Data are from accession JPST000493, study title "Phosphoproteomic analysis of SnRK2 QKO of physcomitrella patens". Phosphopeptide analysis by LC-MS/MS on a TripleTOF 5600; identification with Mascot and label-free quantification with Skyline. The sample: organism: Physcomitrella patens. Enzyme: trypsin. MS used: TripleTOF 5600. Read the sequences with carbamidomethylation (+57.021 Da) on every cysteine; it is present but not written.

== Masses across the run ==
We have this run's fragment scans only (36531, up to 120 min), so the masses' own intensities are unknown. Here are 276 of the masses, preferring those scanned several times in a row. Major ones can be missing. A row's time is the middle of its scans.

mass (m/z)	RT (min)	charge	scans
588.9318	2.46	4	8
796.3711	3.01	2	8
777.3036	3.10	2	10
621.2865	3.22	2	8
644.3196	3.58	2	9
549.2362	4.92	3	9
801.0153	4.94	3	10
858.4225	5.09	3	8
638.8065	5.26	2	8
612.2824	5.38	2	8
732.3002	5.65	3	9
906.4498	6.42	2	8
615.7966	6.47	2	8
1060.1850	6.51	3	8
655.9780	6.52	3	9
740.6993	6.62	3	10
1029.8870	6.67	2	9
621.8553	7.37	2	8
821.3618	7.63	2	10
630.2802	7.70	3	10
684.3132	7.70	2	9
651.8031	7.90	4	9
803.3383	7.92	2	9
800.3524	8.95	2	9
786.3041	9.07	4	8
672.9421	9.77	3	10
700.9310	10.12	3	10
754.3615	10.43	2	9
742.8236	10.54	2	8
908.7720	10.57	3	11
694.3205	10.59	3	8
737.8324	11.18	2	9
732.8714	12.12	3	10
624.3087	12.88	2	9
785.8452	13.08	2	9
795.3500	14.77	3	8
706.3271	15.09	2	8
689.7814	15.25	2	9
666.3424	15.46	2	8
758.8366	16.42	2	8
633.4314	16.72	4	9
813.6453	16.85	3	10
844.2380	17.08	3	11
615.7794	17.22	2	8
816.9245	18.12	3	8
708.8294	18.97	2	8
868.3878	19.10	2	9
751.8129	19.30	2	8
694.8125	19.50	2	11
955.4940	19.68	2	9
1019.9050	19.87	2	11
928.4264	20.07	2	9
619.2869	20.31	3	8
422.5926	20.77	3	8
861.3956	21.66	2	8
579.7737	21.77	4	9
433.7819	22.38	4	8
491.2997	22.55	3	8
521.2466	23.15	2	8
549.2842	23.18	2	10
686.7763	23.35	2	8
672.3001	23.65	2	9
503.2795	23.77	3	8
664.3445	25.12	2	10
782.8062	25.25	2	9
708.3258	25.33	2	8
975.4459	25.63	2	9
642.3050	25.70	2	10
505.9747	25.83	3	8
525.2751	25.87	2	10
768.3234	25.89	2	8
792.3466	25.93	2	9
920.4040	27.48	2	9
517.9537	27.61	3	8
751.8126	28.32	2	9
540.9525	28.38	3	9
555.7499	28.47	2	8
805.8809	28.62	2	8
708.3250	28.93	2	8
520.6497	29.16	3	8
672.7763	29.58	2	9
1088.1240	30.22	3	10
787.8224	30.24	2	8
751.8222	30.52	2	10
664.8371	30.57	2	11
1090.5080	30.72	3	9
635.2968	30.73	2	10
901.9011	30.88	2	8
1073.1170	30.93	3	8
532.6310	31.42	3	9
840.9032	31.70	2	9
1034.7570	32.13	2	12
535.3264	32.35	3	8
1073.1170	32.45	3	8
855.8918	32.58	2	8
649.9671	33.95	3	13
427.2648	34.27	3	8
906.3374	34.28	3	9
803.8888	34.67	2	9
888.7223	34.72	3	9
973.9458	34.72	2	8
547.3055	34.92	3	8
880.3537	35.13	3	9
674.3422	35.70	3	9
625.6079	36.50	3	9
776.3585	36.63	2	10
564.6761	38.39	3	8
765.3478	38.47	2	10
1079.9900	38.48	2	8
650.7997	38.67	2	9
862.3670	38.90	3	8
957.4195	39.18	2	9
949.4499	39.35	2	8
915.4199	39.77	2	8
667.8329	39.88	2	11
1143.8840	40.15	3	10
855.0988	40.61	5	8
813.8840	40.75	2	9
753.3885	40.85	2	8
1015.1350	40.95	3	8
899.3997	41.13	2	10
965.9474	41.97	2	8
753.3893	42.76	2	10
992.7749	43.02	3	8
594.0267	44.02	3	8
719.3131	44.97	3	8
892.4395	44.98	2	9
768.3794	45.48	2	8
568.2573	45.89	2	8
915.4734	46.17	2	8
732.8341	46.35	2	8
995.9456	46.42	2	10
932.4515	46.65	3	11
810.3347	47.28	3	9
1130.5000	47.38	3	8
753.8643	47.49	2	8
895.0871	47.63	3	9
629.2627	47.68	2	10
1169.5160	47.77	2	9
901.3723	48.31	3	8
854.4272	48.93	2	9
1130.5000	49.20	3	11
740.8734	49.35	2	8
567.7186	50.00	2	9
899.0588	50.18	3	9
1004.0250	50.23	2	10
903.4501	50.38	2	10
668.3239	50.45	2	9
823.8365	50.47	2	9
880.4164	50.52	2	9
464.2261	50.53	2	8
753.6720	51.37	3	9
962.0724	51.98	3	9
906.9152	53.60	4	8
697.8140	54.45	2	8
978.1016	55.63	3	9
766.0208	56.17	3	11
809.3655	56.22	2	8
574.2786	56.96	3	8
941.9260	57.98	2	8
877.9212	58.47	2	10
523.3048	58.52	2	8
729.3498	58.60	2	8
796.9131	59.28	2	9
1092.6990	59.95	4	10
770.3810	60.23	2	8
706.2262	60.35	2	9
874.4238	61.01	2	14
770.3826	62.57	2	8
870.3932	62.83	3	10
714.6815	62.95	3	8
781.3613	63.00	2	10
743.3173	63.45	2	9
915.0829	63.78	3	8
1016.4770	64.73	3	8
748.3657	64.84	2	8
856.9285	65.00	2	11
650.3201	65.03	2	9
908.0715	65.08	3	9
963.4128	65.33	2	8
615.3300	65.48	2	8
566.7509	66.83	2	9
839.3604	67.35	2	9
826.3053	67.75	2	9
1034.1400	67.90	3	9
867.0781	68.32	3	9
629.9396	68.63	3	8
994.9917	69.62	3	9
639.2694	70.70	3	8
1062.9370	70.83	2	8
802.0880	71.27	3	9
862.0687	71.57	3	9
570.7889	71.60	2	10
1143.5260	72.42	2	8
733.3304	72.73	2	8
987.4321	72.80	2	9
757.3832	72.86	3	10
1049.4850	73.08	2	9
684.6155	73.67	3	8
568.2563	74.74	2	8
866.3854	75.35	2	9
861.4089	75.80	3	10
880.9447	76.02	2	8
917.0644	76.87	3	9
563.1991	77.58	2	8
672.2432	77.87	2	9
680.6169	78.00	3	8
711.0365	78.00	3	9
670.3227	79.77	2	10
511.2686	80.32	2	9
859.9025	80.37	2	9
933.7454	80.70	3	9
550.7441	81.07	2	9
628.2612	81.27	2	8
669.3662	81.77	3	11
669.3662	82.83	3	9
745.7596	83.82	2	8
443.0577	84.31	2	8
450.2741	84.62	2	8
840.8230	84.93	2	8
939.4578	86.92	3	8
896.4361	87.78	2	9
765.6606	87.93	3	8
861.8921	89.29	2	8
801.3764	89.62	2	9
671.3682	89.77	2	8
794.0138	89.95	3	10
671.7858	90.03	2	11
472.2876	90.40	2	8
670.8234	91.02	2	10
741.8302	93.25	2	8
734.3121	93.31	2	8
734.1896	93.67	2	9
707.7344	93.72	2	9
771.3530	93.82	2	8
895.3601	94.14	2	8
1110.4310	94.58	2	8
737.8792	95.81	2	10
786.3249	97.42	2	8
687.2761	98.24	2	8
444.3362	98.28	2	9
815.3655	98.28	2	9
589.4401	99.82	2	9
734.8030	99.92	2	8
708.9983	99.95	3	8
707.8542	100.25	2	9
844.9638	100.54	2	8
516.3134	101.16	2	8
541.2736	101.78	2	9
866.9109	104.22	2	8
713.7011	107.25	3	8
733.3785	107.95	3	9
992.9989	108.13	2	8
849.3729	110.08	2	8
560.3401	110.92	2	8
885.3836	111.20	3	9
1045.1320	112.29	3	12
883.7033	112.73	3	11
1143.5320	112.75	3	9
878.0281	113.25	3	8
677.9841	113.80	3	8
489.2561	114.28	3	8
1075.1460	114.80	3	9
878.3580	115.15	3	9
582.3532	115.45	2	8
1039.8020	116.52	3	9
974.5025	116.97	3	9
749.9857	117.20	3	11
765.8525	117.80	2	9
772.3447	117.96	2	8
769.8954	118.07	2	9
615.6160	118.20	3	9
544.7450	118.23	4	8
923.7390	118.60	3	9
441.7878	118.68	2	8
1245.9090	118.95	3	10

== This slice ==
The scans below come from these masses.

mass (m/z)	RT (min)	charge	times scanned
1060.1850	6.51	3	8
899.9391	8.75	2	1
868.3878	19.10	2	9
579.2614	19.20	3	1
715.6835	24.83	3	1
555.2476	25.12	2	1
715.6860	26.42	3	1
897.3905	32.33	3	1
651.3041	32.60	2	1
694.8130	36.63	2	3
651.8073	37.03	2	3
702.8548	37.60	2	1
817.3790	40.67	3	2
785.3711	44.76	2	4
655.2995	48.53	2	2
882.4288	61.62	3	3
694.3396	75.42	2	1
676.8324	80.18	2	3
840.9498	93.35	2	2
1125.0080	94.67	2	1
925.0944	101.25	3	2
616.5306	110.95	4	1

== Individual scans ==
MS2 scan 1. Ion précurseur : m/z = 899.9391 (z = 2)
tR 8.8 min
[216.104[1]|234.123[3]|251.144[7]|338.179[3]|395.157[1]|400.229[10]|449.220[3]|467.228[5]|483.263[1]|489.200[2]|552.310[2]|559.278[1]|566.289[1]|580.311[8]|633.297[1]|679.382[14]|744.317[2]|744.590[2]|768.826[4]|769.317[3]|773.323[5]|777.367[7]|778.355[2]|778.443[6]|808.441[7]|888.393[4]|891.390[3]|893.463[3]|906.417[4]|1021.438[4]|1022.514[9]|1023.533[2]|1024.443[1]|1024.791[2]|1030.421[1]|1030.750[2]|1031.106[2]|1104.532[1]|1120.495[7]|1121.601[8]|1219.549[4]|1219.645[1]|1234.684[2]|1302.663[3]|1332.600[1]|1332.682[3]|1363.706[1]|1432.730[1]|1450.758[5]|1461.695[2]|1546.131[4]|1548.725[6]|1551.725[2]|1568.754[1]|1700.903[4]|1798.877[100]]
First choice: IHSEIVVDEPVT(ph)PAGR
Estimated confidence: 0.99
Also possible: none found
Fragment assignments: prec 1798.877; b6 679.382; y4 400.229; b9 1022.514; b5 580.311; y11-H3PO4 1121.601; y8-H3PO4 808.441; y7 777.367; y10 1120.495; y14 1548.725; b7 778.443; y14-H3PO4 1450.758; b4 467.228; y8-H2O 888.393; y11 1219.549; y9 1021.438; y8 906.417; b8 893.463; y12 1332.682; b3 338.179; b4-H2O 449.220; y12-H3PO4 1234.684; a5 552.310; y13 1461.695; y5-H3PO4 483.263; y13-H3PO4 1363.706

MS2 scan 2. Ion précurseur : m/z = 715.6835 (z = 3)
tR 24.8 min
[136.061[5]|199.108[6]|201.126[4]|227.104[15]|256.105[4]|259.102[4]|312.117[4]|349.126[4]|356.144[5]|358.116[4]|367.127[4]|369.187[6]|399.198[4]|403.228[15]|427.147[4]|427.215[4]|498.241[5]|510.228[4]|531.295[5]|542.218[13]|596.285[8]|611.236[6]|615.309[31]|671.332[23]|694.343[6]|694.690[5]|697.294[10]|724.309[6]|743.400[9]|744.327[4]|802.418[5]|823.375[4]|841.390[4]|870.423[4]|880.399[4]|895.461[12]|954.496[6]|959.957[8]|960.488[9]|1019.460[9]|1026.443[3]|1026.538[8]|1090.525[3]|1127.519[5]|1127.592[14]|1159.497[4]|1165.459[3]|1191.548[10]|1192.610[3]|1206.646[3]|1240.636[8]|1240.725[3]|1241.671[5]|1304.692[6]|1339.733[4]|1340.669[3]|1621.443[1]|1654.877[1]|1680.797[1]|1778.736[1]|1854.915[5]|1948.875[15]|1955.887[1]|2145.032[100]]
First choice: PEEADSLVITAM(ox)EKPDVER
Estimated confidence: 0.99
Also possible: none found
Fragment assignments: prec 2145.032; y5 615.309; b2 227.104; y3 403.228; b5 542.218; y16^2 895.461; y10 1191.548; y6 743.400; y17^2 959.957; y10^2 596.285; a2 199.108; b6-H2O 611.236; b7-H2O 724.309; b9 954.496; b3 356.144; y14^2 802.418; b8-H2O 823.375; b8 841.390; y9 1090.525

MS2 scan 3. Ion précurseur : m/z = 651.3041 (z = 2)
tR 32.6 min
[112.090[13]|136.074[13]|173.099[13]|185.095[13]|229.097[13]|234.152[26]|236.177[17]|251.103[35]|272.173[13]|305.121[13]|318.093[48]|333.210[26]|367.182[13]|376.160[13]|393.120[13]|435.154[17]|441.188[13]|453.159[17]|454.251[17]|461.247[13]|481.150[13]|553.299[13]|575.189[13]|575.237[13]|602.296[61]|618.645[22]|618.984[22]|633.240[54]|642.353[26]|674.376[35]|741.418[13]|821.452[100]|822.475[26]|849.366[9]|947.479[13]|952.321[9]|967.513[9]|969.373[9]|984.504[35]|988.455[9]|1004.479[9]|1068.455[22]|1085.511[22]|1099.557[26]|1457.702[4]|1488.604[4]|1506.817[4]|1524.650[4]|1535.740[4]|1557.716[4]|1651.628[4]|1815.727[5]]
First choice: SDDYFNNIVSK
Estimated confidence: 0.99
Also possible: none found
Fragment assignments: y7 821.452; b3 318.093; y8 984.504; y6 674.376; y3 333.210; y9 1099.557; b9 1068.455; a4 453.159; b4 481.150; imm(Y) 136.074; internal FNN 376.160; b8 969.373

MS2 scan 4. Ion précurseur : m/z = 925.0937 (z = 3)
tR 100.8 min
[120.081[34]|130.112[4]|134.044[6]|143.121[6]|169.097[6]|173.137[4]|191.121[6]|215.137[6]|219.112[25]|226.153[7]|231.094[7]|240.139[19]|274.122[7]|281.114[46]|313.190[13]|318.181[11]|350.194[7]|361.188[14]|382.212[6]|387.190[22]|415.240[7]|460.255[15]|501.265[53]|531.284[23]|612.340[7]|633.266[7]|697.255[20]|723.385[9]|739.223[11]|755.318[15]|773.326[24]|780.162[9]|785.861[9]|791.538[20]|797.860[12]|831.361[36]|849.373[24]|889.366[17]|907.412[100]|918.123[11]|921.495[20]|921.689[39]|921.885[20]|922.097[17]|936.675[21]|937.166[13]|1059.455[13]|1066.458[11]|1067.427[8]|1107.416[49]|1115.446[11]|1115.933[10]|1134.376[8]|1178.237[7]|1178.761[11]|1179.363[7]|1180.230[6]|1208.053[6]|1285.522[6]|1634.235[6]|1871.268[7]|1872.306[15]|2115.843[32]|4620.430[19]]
First choice: no peptide assigned

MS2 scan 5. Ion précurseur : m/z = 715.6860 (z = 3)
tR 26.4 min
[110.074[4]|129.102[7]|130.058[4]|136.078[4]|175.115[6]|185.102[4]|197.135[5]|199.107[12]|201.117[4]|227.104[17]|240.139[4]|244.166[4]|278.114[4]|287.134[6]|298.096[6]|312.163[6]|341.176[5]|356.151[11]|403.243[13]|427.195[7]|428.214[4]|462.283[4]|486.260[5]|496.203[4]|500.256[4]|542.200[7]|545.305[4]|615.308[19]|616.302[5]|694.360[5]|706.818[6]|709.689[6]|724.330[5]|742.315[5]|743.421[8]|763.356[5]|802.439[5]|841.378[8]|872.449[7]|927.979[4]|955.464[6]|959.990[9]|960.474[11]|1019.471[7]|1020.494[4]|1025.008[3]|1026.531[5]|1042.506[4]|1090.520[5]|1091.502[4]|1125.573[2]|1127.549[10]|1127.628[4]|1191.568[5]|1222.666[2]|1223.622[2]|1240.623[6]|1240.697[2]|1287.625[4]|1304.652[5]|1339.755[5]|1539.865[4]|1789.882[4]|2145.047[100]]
The same precursor as scan 2, but 2 min later. Recurring here: that scan's b2, b3, b8, y5, y9 and y10.
First choice: PEEADSLVITAM(ox)EKPDVER
Estimated confidence: 0.99
Also possible: none found
Fragment assignments: prec 2145.047; y5 615.308; b2 227.104; a2 199.107; b3 356.151; y17^2 959.990; b8 841.378; b5 542.200; y7 872.449; y8 1019.471; y2-NH3 287.134; prec-H2O^3 709.689; y10 1191.568; b7 742.315; y9 1090.520; y11 1304.652; y7-NH3^2 428.214; y4-H2O 500.256; y17-CH4SO^2 927.979; y11-NH3 1287.625; y16 1789.882

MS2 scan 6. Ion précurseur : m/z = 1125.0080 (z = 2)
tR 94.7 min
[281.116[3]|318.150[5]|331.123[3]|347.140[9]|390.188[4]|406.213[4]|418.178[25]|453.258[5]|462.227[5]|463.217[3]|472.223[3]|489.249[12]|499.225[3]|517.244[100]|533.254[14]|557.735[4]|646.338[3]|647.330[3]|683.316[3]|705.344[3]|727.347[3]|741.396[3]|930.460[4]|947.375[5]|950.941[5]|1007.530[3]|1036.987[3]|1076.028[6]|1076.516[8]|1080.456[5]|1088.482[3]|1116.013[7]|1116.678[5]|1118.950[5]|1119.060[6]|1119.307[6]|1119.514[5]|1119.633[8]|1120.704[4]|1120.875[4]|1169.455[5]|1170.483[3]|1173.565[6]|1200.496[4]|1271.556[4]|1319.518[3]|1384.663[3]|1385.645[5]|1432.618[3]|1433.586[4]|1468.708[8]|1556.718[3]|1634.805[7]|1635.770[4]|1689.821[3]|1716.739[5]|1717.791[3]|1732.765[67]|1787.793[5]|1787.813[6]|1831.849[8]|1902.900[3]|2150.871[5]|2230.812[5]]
First choice: M(ox)AQAVPS(ph)PPTDQLGNLAIGDSA
Estimated confidence: 0.85
Also possible: none found
Fragment assignments: b5 517.244; y17 1732.765; b4 418.178; y6 533.254; a5 489.249; b3 347.140; y15 1468.708; y18 1831.849; y17-H3PO4 1634.805; prec-H2O^2 1116.013; y12 1173.565; prec-H3PO4^2 1076.028; b17 1787.813; y5 462.227; b16 1716.739; y7 646.338; y19 1902.900; b7-H3PO4 683.316; b12 1319.518; b13 1432.618; b17-H3PO4 1689.821; y4-H2O 331.123; b5-H2O 499.225

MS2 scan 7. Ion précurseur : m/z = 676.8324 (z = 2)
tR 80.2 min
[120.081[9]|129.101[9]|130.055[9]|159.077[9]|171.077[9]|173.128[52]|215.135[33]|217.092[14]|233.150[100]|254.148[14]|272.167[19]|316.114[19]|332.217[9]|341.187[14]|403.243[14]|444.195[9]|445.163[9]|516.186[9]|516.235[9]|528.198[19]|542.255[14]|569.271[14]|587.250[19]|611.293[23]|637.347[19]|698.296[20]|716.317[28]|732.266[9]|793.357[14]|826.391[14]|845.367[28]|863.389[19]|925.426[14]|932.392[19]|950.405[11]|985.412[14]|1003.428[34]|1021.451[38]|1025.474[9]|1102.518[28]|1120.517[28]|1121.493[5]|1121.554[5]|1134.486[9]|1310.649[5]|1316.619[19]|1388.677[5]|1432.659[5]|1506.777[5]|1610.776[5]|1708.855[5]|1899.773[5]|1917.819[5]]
First choice: TVAEDAEFSAVTL
Estimated confidence: 0.99
Also possible: none found
Fragment assignments: y2 233.150; a2 173.128; b10 1021.451; b10-H2O 1003.428; b7 716.317; b8-H2O 845.367; b11-H2O 1102.518; b11 1120.517; b7-H2O 698.296; internal AED 316.114; y6 637.347; b8 863.389; b9-H2O 932.392; b3-H2O 254.148; b9 950.405; imm(F) 120.081; internal SA 159.077; y3 332.217; b5 516.235

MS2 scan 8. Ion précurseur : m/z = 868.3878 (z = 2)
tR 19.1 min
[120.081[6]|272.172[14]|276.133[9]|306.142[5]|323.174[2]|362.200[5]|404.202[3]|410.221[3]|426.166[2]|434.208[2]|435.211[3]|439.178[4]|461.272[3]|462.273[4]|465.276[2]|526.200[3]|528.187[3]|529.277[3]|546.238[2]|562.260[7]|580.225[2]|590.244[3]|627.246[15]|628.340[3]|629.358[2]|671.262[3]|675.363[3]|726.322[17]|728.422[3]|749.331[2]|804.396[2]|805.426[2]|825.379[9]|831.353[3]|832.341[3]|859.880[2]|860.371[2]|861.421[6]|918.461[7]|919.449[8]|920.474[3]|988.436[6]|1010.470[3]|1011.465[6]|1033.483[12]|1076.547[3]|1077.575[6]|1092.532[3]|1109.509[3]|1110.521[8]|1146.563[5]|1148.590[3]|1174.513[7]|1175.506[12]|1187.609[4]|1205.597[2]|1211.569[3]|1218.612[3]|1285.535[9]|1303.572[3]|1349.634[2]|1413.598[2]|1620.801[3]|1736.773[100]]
First choice: SAFQQGEYVVTSS(ph)PR
Estimated confidence: 0.90
Also possible: SAFQQGEYVVTS(ph)SPR (confidence 0.05)
The fragments leave the site open.
Fragment assignments for the leading candidate: y6 726.322; y5 627.246; y2 272.172; y11-NH3 1285.535; y7 825.379; y10 1174.513; b5 562.260; imm(F) 120.081; y8 988.436; b3 306.142; y3 439.178; y5-H3PO4 529.277; b10 1109.509; y4 526.200; y6-H3PO4 628.340; y10-H3PO4 1076.547; b9 1010.470; b4 434.208; prec-NH3^2 859.880; y12-NH3 1413.598

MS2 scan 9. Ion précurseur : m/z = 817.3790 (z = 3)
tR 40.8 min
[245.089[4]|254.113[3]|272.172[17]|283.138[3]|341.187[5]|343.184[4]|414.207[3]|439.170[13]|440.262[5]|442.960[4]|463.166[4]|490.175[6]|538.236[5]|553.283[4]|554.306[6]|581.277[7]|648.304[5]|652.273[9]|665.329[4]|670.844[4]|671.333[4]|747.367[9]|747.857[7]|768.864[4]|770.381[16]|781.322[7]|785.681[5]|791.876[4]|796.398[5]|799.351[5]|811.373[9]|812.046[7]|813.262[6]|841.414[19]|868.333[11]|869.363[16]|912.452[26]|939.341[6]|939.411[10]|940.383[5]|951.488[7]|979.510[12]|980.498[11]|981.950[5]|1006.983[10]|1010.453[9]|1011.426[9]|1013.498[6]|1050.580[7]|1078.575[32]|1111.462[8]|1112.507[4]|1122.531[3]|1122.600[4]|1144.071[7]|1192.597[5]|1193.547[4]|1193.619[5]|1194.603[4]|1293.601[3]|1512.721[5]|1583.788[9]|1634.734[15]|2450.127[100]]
First choice: YNFRPSTIVNM(ox)TAASENVS(ph)PR
Estimated confidence: 0.99
Also possible: none found
Fragment assignments: b9 1078.575; y9-H3PO4 912.452; y8-H3PO4 841.414; y2 272.172; y7-H3PO4 770.381; y3 439.170; b8 979.510; y8 939.411; prec-H2O^3 811.373; y5 652.273; b6-H2O 747.367; y10 1111.462; b13-NH3^2 747.857; b4 581.277; y6 781.322; y10-H3PO4 1013.498; y5-H3PO4 554.306; b10 1192.597; y3-H3PO4 341.187; y4-H3PO4 440.262; y4 538.236; b14^2 791.876; a4 553.283

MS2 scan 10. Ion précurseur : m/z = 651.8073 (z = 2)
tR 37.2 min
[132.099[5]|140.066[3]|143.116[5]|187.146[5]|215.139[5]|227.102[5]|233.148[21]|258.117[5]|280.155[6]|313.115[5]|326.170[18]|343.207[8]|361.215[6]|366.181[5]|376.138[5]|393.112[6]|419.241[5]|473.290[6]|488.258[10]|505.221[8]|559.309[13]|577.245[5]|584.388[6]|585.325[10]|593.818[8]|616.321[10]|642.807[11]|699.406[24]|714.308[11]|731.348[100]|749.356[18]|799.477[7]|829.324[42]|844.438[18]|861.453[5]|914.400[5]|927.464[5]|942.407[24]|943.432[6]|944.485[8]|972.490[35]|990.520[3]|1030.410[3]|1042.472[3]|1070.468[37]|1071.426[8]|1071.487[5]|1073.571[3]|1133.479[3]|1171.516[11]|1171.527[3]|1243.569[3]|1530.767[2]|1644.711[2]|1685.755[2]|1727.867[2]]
First choice: RVYS(ph)AGDIQTL
Estimated confidence: 0.99
Also possible: none found
Fragment assignments: b7-H3PO4 731.348; b7 829.324; b9 1070.468; b9-H3PO4 972.490; b8 942.407; y2 233.148; b8-H3PO4 844.438; prec-H2O^2 642.807; b10 1171.516; b4-H3PO4 488.258; b6-H3PO4 616.321; b5-H3PO4^2 280.155; y2-H2O 215.139; b7-H3PO4^2 366.181; b3 419.241; y9-NH3 1030.410; a9 1042.472

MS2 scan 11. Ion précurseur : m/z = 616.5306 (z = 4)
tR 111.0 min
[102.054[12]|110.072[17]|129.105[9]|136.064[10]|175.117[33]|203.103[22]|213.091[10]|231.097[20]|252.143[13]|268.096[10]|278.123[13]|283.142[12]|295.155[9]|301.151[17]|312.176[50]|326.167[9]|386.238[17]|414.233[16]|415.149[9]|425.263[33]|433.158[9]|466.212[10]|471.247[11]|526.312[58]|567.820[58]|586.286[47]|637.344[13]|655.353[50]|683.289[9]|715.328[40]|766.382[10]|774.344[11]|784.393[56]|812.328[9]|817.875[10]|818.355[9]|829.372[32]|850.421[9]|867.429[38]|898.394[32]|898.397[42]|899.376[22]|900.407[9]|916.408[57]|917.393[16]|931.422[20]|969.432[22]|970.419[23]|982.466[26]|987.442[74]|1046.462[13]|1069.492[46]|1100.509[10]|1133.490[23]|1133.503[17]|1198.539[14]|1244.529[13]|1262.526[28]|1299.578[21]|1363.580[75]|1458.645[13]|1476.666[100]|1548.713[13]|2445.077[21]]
First choice: KGDIGDENSALTESDM(ox)EETLHR
Estimated confidence: 0.99
Also possible: none found
Fragment assignments: y12 1476.666; y11 1363.580; b10 987.442; y4 526.312; b9 916.408; y6 784.393; y2 312.176; y5 655.353; b6 586.286; y9-CH4SO 1069.492; b7 715.328; y7-CH4SO 867.429; y3 425.263; y1 175.117; b8 829.372; b9-H2O 898.394; y10 1262.526; y8-CH4SO 982.466; y9 1133.490; b10-NH3 970.419; b9-NH3 899.376; internal TE-CO 203.103; b10-H2O 969.432; y11-CH4SO 1299.578; y7 931.422; internal TE 231.097; a4 386.238; imm(H) 110.072; b3 301.151; b4 414.233; y10-CH4SO 1198.539; y8 1046.462; y10-H2O 1244.529; y12-H2O 1458.645; y5-H2O 637.344; imm(E) 102.054; b3-H2O 283.142; b5 471.247; y13^2 774.344; b11 1100.509; y7^2 466.212; y14^2 817.875; y6-H2O 766.382; y2-NH3 295.155; b8-NH3 812.328; internal TESD 433.158

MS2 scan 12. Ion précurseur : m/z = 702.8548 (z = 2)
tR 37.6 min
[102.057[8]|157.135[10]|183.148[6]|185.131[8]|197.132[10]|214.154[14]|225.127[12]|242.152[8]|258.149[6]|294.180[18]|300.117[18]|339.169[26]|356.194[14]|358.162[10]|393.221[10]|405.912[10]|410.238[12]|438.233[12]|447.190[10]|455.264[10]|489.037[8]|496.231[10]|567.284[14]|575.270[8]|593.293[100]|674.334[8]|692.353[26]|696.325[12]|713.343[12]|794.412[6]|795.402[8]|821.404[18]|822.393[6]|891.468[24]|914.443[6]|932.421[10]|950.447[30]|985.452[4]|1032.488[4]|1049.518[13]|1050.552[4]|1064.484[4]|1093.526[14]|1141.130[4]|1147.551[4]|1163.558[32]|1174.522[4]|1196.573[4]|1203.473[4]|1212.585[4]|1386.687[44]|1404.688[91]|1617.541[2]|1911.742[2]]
First choice: QLNVEEVPSDFK
Estimated confidence: 0.99
Also possible: none found
Fragment assignments: y5 593.293; y10 1163.558; y8 950.447; y6 692.353; b3-NH3 339.169; b8-H2O 891.468; y7 821.404; y2 294.180; internal PSD 300.117; a2 214.154; b3 356.194; b5-NH3 567.284; b10-H2O 1093.526; y9 1049.518; b6-NH3 696.325; b2-NH3 225.127; b4-NH3 438.233; b6 713.343; internal PSDF 447.190; internal VEE 358.162; b4 455.264; y4 496.231; y8-H2O 932.421; b2 242.152; b7-NH3 795.402; b7-H2O 794.412; y9-NH3 1032.488

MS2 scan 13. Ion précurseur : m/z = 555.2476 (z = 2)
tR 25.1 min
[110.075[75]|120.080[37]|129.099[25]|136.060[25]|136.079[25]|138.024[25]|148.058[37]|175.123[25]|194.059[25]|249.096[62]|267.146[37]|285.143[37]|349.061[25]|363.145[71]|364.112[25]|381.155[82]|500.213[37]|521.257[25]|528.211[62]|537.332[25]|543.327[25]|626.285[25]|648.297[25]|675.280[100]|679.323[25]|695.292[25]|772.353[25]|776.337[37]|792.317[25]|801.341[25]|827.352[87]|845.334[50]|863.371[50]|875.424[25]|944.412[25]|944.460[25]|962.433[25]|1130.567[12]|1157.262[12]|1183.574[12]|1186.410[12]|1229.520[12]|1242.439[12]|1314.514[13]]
First choice: DQHFFTSVE
Estimated confidence: 0.99
Also possible: none found
Fragment assignments: b5 675.280; b3 381.155; b3-H2O 363.145; b4 528.211; b7 863.371; imm(F) 120.080; y1 148.058; b6 776.337; b8-H2O 944.412; b8 962.433

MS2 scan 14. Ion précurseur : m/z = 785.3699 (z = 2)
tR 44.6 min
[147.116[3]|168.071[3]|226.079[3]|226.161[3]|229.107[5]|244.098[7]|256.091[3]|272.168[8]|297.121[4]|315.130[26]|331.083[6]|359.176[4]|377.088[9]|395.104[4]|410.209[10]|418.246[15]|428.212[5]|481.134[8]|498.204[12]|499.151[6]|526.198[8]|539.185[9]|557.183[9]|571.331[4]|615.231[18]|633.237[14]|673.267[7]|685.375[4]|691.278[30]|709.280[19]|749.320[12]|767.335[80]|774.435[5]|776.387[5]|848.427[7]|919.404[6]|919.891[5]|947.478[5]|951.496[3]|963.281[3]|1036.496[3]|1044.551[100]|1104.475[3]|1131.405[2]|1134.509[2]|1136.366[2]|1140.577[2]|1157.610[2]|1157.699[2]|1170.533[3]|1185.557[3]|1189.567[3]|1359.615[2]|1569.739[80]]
First choice: S(ph)SSAIPVYNLGEPR
Estimated confidence: 0.55
Also possible: SSS(ph)AIPVYNLGEPR (confidence 0.30); SS(ph)SAIPVYNLGEPR (confidence 0.10)
The fragments leave the site open.
Fragment assignments for the leading candidate: y9 1044.551; prec 1569.739; b4-H3PO4 315.130; y2 272.168; b5 526.198; y7 848.427; b5-H3PO4 428.212; y8 947.478; y5 571.331; y6 685.375; y10 1157.610

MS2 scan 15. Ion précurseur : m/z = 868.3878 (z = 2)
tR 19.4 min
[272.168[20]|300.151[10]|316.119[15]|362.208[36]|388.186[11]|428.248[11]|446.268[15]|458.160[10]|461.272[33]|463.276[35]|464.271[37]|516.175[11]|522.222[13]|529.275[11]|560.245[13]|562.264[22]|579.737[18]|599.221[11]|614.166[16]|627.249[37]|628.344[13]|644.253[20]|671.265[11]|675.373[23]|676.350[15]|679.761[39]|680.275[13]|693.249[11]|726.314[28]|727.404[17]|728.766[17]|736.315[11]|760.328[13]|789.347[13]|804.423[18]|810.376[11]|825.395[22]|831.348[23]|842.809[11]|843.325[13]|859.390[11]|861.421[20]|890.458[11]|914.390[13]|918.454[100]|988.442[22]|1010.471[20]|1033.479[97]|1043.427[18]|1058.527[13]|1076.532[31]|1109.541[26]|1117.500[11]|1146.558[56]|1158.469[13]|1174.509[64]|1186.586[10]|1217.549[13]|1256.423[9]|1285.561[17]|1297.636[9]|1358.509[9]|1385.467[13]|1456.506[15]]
The same precursor as scan 8 and at about the same time. The peaks in common include scan 8's b5, b9, y2, y5, y6, y7, y8 and y10.
First choice: SAFQQGEYVVTSS(ph)PR
Estimated confidence: 0.85
Also possible: SAFQQGEYVVTS(ph)SPR (confidence 0.10)
The fragments leave the site open.
Fragment assignments for the leading candidate: y10 1174.509; y5 627.249; internal YVV 362.208; y10-H3PO4 1076.532; y6 726.314; b10 1109.541; b5 562.264; y7 825.395; y8 988.442; y2 272.168; b9 1010.471; y7-H3PO4 727.404; y11-NH3 1285.561; y6-H3PO4 628.344; y13^2 789.347; y5-H3PO4 529.275; prec-H2O^2 859.390; y8-H3PO4 890.458; y9 1117.500

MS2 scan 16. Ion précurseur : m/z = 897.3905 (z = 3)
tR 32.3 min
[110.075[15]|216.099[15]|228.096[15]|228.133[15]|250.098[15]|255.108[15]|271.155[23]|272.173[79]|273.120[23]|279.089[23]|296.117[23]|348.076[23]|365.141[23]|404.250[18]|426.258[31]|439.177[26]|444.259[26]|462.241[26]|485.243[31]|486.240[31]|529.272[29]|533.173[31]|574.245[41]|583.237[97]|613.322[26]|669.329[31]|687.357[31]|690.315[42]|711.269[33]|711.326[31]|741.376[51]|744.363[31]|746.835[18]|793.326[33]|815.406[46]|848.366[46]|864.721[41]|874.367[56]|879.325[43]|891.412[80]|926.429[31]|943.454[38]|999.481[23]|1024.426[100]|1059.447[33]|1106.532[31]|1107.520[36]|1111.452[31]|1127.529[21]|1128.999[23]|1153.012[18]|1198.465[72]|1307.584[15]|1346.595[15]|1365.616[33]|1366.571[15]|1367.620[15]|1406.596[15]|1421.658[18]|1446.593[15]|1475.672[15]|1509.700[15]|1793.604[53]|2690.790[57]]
First choice: ASGGPGFLQQYGSGGGASSGQQQSGS(ph)PR
Estimated confidence: 0.95
Also possible: ASGGPGFLQQYGSGGGASSGQQQS(ph)GSPR (confidence 0.05)
The fragments leave the site open.
Fragment assignments for the leading candidate: y9 1024.426; y2 272.173; y11 1198.465; y18^2 874.367; y7-H3PO4 741.376; b9 815.406; prec-H3PO4^3 864.721; b10 943.454; y6 711.269; y5-H3PO4 485.243; b8-H2O 669.329; b8 687.357; b10-NH3 926.429; b11 1106.532; y10 1111.452; y3 439.177; b4 273.120; b16 1421.658; b3 216.099; b4-H2O 255.108; b14 1307.584; b15-H2O 1346.595; b17-NH3 1475.672

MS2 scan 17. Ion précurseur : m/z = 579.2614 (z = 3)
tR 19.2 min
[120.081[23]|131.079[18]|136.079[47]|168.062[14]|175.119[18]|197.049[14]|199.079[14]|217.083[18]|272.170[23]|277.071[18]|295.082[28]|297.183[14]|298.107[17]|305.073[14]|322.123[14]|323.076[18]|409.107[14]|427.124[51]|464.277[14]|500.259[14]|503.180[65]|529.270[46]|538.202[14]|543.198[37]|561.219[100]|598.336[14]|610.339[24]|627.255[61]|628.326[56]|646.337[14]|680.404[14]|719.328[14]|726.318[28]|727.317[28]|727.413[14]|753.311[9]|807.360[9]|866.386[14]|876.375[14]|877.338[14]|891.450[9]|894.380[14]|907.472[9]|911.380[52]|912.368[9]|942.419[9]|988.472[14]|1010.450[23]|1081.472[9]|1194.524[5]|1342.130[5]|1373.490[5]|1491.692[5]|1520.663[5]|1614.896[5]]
Same neutral mass as scan 8, in a different charge state and at about the same time. Recurring here: that scan's b9, y2, y5 and y6.
First choice: SAFQQGEYVVTSS(ph)PR
Estimated confidence: 0.60
Also possible: SAFQQGEYVVTS(ph)SPR (confidence 0.20); SAFQQGEYVVT(ph)SSPR (confidence 0.10)
The fragments leave the site open.
Fragment assignments for the leading candidate: y5 627.255; b8 911.380; imm(Y) 136.079; y5-H3PO4 529.270; y6 726.318; b9 1010.450; imm(F) 120.081; y2 272.170; a2 131.079; y1 175.119; y7-H3PO4 727.413; b8-NH3 894.380

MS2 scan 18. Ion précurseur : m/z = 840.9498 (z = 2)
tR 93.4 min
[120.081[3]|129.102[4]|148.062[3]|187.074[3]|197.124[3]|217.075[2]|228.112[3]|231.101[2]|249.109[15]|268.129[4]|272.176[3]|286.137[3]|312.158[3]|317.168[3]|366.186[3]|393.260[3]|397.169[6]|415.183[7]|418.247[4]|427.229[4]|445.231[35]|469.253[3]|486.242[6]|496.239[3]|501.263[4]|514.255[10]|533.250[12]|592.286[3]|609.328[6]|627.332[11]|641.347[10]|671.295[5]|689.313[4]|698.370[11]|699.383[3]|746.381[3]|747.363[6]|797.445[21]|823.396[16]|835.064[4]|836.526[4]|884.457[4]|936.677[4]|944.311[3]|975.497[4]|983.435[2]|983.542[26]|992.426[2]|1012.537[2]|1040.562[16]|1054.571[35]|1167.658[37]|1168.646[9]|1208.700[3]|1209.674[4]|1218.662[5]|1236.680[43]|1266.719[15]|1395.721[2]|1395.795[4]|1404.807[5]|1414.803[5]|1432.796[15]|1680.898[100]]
First choice: EGVEVLAWRPVPVTE
Estimated confidence: 0.99
Also possible: none found
Fragment assignments: prec 1680.898; b11 1236.680; y10 1167.658; y9 1054.571; y4 445.231; y8 983.542; y7 797.445; b9 1040.562; y11 1266.719; b13 1432.796; y2 249.109; b7 698.370; b6 627.332; b5 514.255; y6 641.347; b4 415.183; b6-H2O 609.328; b4-H2O 397.169; a13 1404.807; b13-H2O 1414.803; b11-H2O 1218.662; b3-H2O 268.129; b8 884.457; b2 187.074; b3 286.137; b5-H2O 496.239; y1 148.062; y2-H2O 231.101

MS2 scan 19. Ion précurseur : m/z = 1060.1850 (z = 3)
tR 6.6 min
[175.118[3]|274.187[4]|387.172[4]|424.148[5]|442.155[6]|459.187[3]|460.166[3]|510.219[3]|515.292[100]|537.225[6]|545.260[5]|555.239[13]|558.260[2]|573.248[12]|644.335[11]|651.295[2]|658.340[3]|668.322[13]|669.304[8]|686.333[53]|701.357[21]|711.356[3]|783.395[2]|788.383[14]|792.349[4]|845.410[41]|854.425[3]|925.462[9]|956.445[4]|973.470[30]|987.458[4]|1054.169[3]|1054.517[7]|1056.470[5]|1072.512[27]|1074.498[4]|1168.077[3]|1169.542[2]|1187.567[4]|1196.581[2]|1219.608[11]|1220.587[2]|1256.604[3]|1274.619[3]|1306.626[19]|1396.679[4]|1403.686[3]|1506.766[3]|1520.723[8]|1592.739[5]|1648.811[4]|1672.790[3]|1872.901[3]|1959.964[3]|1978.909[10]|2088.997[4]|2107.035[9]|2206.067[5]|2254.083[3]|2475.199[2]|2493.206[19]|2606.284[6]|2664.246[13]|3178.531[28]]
First choice: EENSILPAAM(ox)PQVFESISFVQGSGEPGSVR
Estimated confidence: 0.99
Also possible: none found
Fragment assignments: y5 515.292; b6 686.333; y9 845.410; y10 973.470; prec 3178.531; y7 701.357; y24 2493.206; y13 1306.626; y8 788.383; b5-H2O 555.239; b25 2664.246; b6-H2O 668.322; b5 573.248; y6 644.335; y12 1219.608; b9 925.462; b6-NH3 669.304; prec-NH3^3 1054.517; y25 2606.284; b4-H2O 442.155; a5 545.260; b20 2206.067; b19-H2O 2088.997; y10-NH3 956.445; y2 274.187; internal PAAM(ox) 387.172; b13 1396.679; b17 1872.901; b8 854.425; prec-H2O^3 1054.169; b15 1672.790; b4 460.166; a6 658.340; y21 2254.083; y15 1506.766; y1 175.118; b7 783.395; y24-H2O 2475.199; b11 1169.542

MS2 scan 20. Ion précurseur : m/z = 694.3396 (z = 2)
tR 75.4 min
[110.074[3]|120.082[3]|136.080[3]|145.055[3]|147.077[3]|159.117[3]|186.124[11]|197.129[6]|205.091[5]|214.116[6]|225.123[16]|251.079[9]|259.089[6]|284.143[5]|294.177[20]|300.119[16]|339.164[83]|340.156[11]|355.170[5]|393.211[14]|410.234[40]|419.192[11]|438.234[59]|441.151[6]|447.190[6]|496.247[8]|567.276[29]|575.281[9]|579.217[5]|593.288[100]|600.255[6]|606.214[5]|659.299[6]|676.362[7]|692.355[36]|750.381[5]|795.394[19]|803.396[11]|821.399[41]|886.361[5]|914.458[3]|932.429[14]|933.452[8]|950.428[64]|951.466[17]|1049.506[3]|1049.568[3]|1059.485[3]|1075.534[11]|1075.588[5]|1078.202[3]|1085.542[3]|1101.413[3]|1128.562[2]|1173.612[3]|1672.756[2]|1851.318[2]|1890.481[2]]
Compared with scan 12, this peptide measures about 17.03 Da lighter. Shared peaks include that scan's y2, y5, y6, y7, y8 and y9. Moved by the same mass: that scan's b2 to 225.123, b3 to 339.164, b4 to 438.234.
First choice: (pyro)-QLNVEEVPSDFK
Estimated confidence: 0.99
Also possible: none found
Fragment assignments: y5 593.288; b3 339.164; y8 950.428; b4 438.234; y7 821.399; a4 410.234; y6 692.355; b5 567.276; y2 294.177; b7 795.394; b2 225.123; internal PSD 300.119; y8-H2O 932.429; internal NV-CO 186.124; y7-H2O 803.396; y5-H2O 575.281; y4 496.247; a2 197.129; internal NV 214.116; internal EE 259.089; imm(F) 120.082; y9 1049.506

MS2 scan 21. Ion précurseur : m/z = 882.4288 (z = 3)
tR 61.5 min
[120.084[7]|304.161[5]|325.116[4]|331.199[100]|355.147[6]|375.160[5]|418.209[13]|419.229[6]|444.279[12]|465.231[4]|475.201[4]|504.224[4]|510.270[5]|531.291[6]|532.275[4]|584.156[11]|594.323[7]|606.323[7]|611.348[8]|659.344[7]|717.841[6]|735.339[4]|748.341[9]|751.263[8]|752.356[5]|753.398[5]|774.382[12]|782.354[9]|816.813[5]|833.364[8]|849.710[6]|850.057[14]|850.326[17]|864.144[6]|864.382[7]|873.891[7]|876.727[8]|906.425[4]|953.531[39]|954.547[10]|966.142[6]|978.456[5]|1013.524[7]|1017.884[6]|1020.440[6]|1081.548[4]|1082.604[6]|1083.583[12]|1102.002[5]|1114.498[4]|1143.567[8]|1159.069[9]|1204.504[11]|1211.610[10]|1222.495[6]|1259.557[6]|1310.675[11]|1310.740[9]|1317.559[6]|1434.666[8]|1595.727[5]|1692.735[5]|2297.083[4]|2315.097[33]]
First choice: S(ph)PKDDQVVADSIVEEPQNGIIPSK
Estimated confidence: 0.90
Also possible: none found
Fragment assignments: y3 331.199; y9 953.531; b21 2315.097; b7 850.326; y4 444.279; b11-H2O 1204.504; y12 1310.675; y11 1211.610; b14^2 782.354; b6 751.263; b13 1434.666; y11^2 606.323; b12-H2O 1317.559; y10 1082.604; b11 1222.495; b9 1020.440; b13^2 717.841; internal PQNGI 510.270; b15 1692.735; b7-H3PO4 752.356; b8^2 475.201; b21-H2O 2297.083

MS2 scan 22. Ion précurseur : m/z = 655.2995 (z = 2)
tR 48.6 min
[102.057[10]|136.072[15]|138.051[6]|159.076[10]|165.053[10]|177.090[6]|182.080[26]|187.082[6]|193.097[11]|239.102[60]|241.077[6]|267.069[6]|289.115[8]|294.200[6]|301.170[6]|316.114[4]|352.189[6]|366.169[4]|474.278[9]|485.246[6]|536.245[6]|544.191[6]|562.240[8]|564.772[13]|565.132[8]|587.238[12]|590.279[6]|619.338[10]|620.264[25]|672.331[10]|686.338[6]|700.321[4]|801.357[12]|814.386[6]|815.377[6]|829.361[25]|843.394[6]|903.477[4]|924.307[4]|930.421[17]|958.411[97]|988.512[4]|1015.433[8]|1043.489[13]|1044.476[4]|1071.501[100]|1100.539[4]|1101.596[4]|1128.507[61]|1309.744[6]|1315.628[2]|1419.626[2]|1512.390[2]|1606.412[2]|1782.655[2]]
First choice: DAEDRLEELGY
Estimated confidence: 0.99
Also possible: none found
Fragment assignments: b9 1071.501; b8 958.411; b10 1128.507; y2 239.102; y1 182.080; b7 829.361; b10^2 564.772; a9 1043.489; b5 587.238; a2 159.076; a6 672.331; y3 352.189; b9^2 536.245; b3 316.114; b6 700.321

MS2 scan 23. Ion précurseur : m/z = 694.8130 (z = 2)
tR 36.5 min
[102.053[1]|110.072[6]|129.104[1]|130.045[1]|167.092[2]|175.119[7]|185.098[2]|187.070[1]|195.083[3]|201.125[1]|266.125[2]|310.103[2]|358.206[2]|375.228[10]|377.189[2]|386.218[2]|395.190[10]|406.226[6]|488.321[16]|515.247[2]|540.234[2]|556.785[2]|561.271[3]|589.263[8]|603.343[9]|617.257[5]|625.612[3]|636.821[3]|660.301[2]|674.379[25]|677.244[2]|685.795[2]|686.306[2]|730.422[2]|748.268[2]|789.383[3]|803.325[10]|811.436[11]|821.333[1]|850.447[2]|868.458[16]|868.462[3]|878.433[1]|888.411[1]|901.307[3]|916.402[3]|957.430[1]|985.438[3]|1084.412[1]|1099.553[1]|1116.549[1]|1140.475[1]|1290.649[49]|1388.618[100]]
First choice: (pyro)-QES(ph)LGHADISLR
Estimated confidence: 0.99
Also possible: none found
Fragment assignments: prec 1388.618; y6 674.379; y4 488.321; y7 811.436; b8-H3PO4 803.325; y3 375.228; y5 603.343; y1 175.119; imm(H) 110.072; y7^2 406.226; b6-H3PO4 617.257; y8 868.462; b8 901.307; b9-H3PO4 916.402; prec-H2O^2 685.795; y3-NH3 358.206; internal GHA 266.125; prec-NH3^2 686.306; b3-H3PO4 310.103; y8-H2O 850.447; b11-H3PO4 1116.549; b10-NH3 1084.412

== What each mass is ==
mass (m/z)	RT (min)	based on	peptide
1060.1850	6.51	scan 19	EENSILPAAM(ox)PQVFESISFVQGSGEPGSVR
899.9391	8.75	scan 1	IHSEIVVDEPVT(ph)PAGR
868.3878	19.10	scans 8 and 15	SAFQQGEYVVTSS(ph)PR (site uncertain)
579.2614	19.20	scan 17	SAFQQGEYVVTSS(ph)PR (site uncertain)
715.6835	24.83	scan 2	PEEADSLVITAM(ox)EKPDVER
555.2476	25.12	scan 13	DQHFFTSVE
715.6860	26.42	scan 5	PEEADSLVITAM(ox)EKPDVER
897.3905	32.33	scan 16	ASGGPGFLQQYGSGGGASSGQQQSGS(ph)PR (site uncertain)
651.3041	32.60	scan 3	SDDYFNNIVSK
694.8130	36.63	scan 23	(pyro)-QES(ph)LGHADISLR
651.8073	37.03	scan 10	RVYS(ph)AGDIQTL
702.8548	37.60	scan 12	QLNVEEVPSDFK
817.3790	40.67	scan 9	YNFRPSTIVNM(ox)TAASENVS(ph)PR
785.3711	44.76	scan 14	S(ph)SSAIPVYNLGEPR (site uncertain)
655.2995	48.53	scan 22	DAEDRLEELGY
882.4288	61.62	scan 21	S(ph)PKDDQVVADSIVEEPQNGIIPSK
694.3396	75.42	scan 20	(pyro)-QLNVEEVPSDFK
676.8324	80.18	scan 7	TVAEDAEFSAVTL
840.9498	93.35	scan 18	EGVEVLAWRPVPVTE
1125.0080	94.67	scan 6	M(ox)AQAVPS(ph)PPTDQLGNLAIGDSA
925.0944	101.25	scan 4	unknown
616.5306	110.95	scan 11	KGDIGDENSALTESDM(ox)EETLHR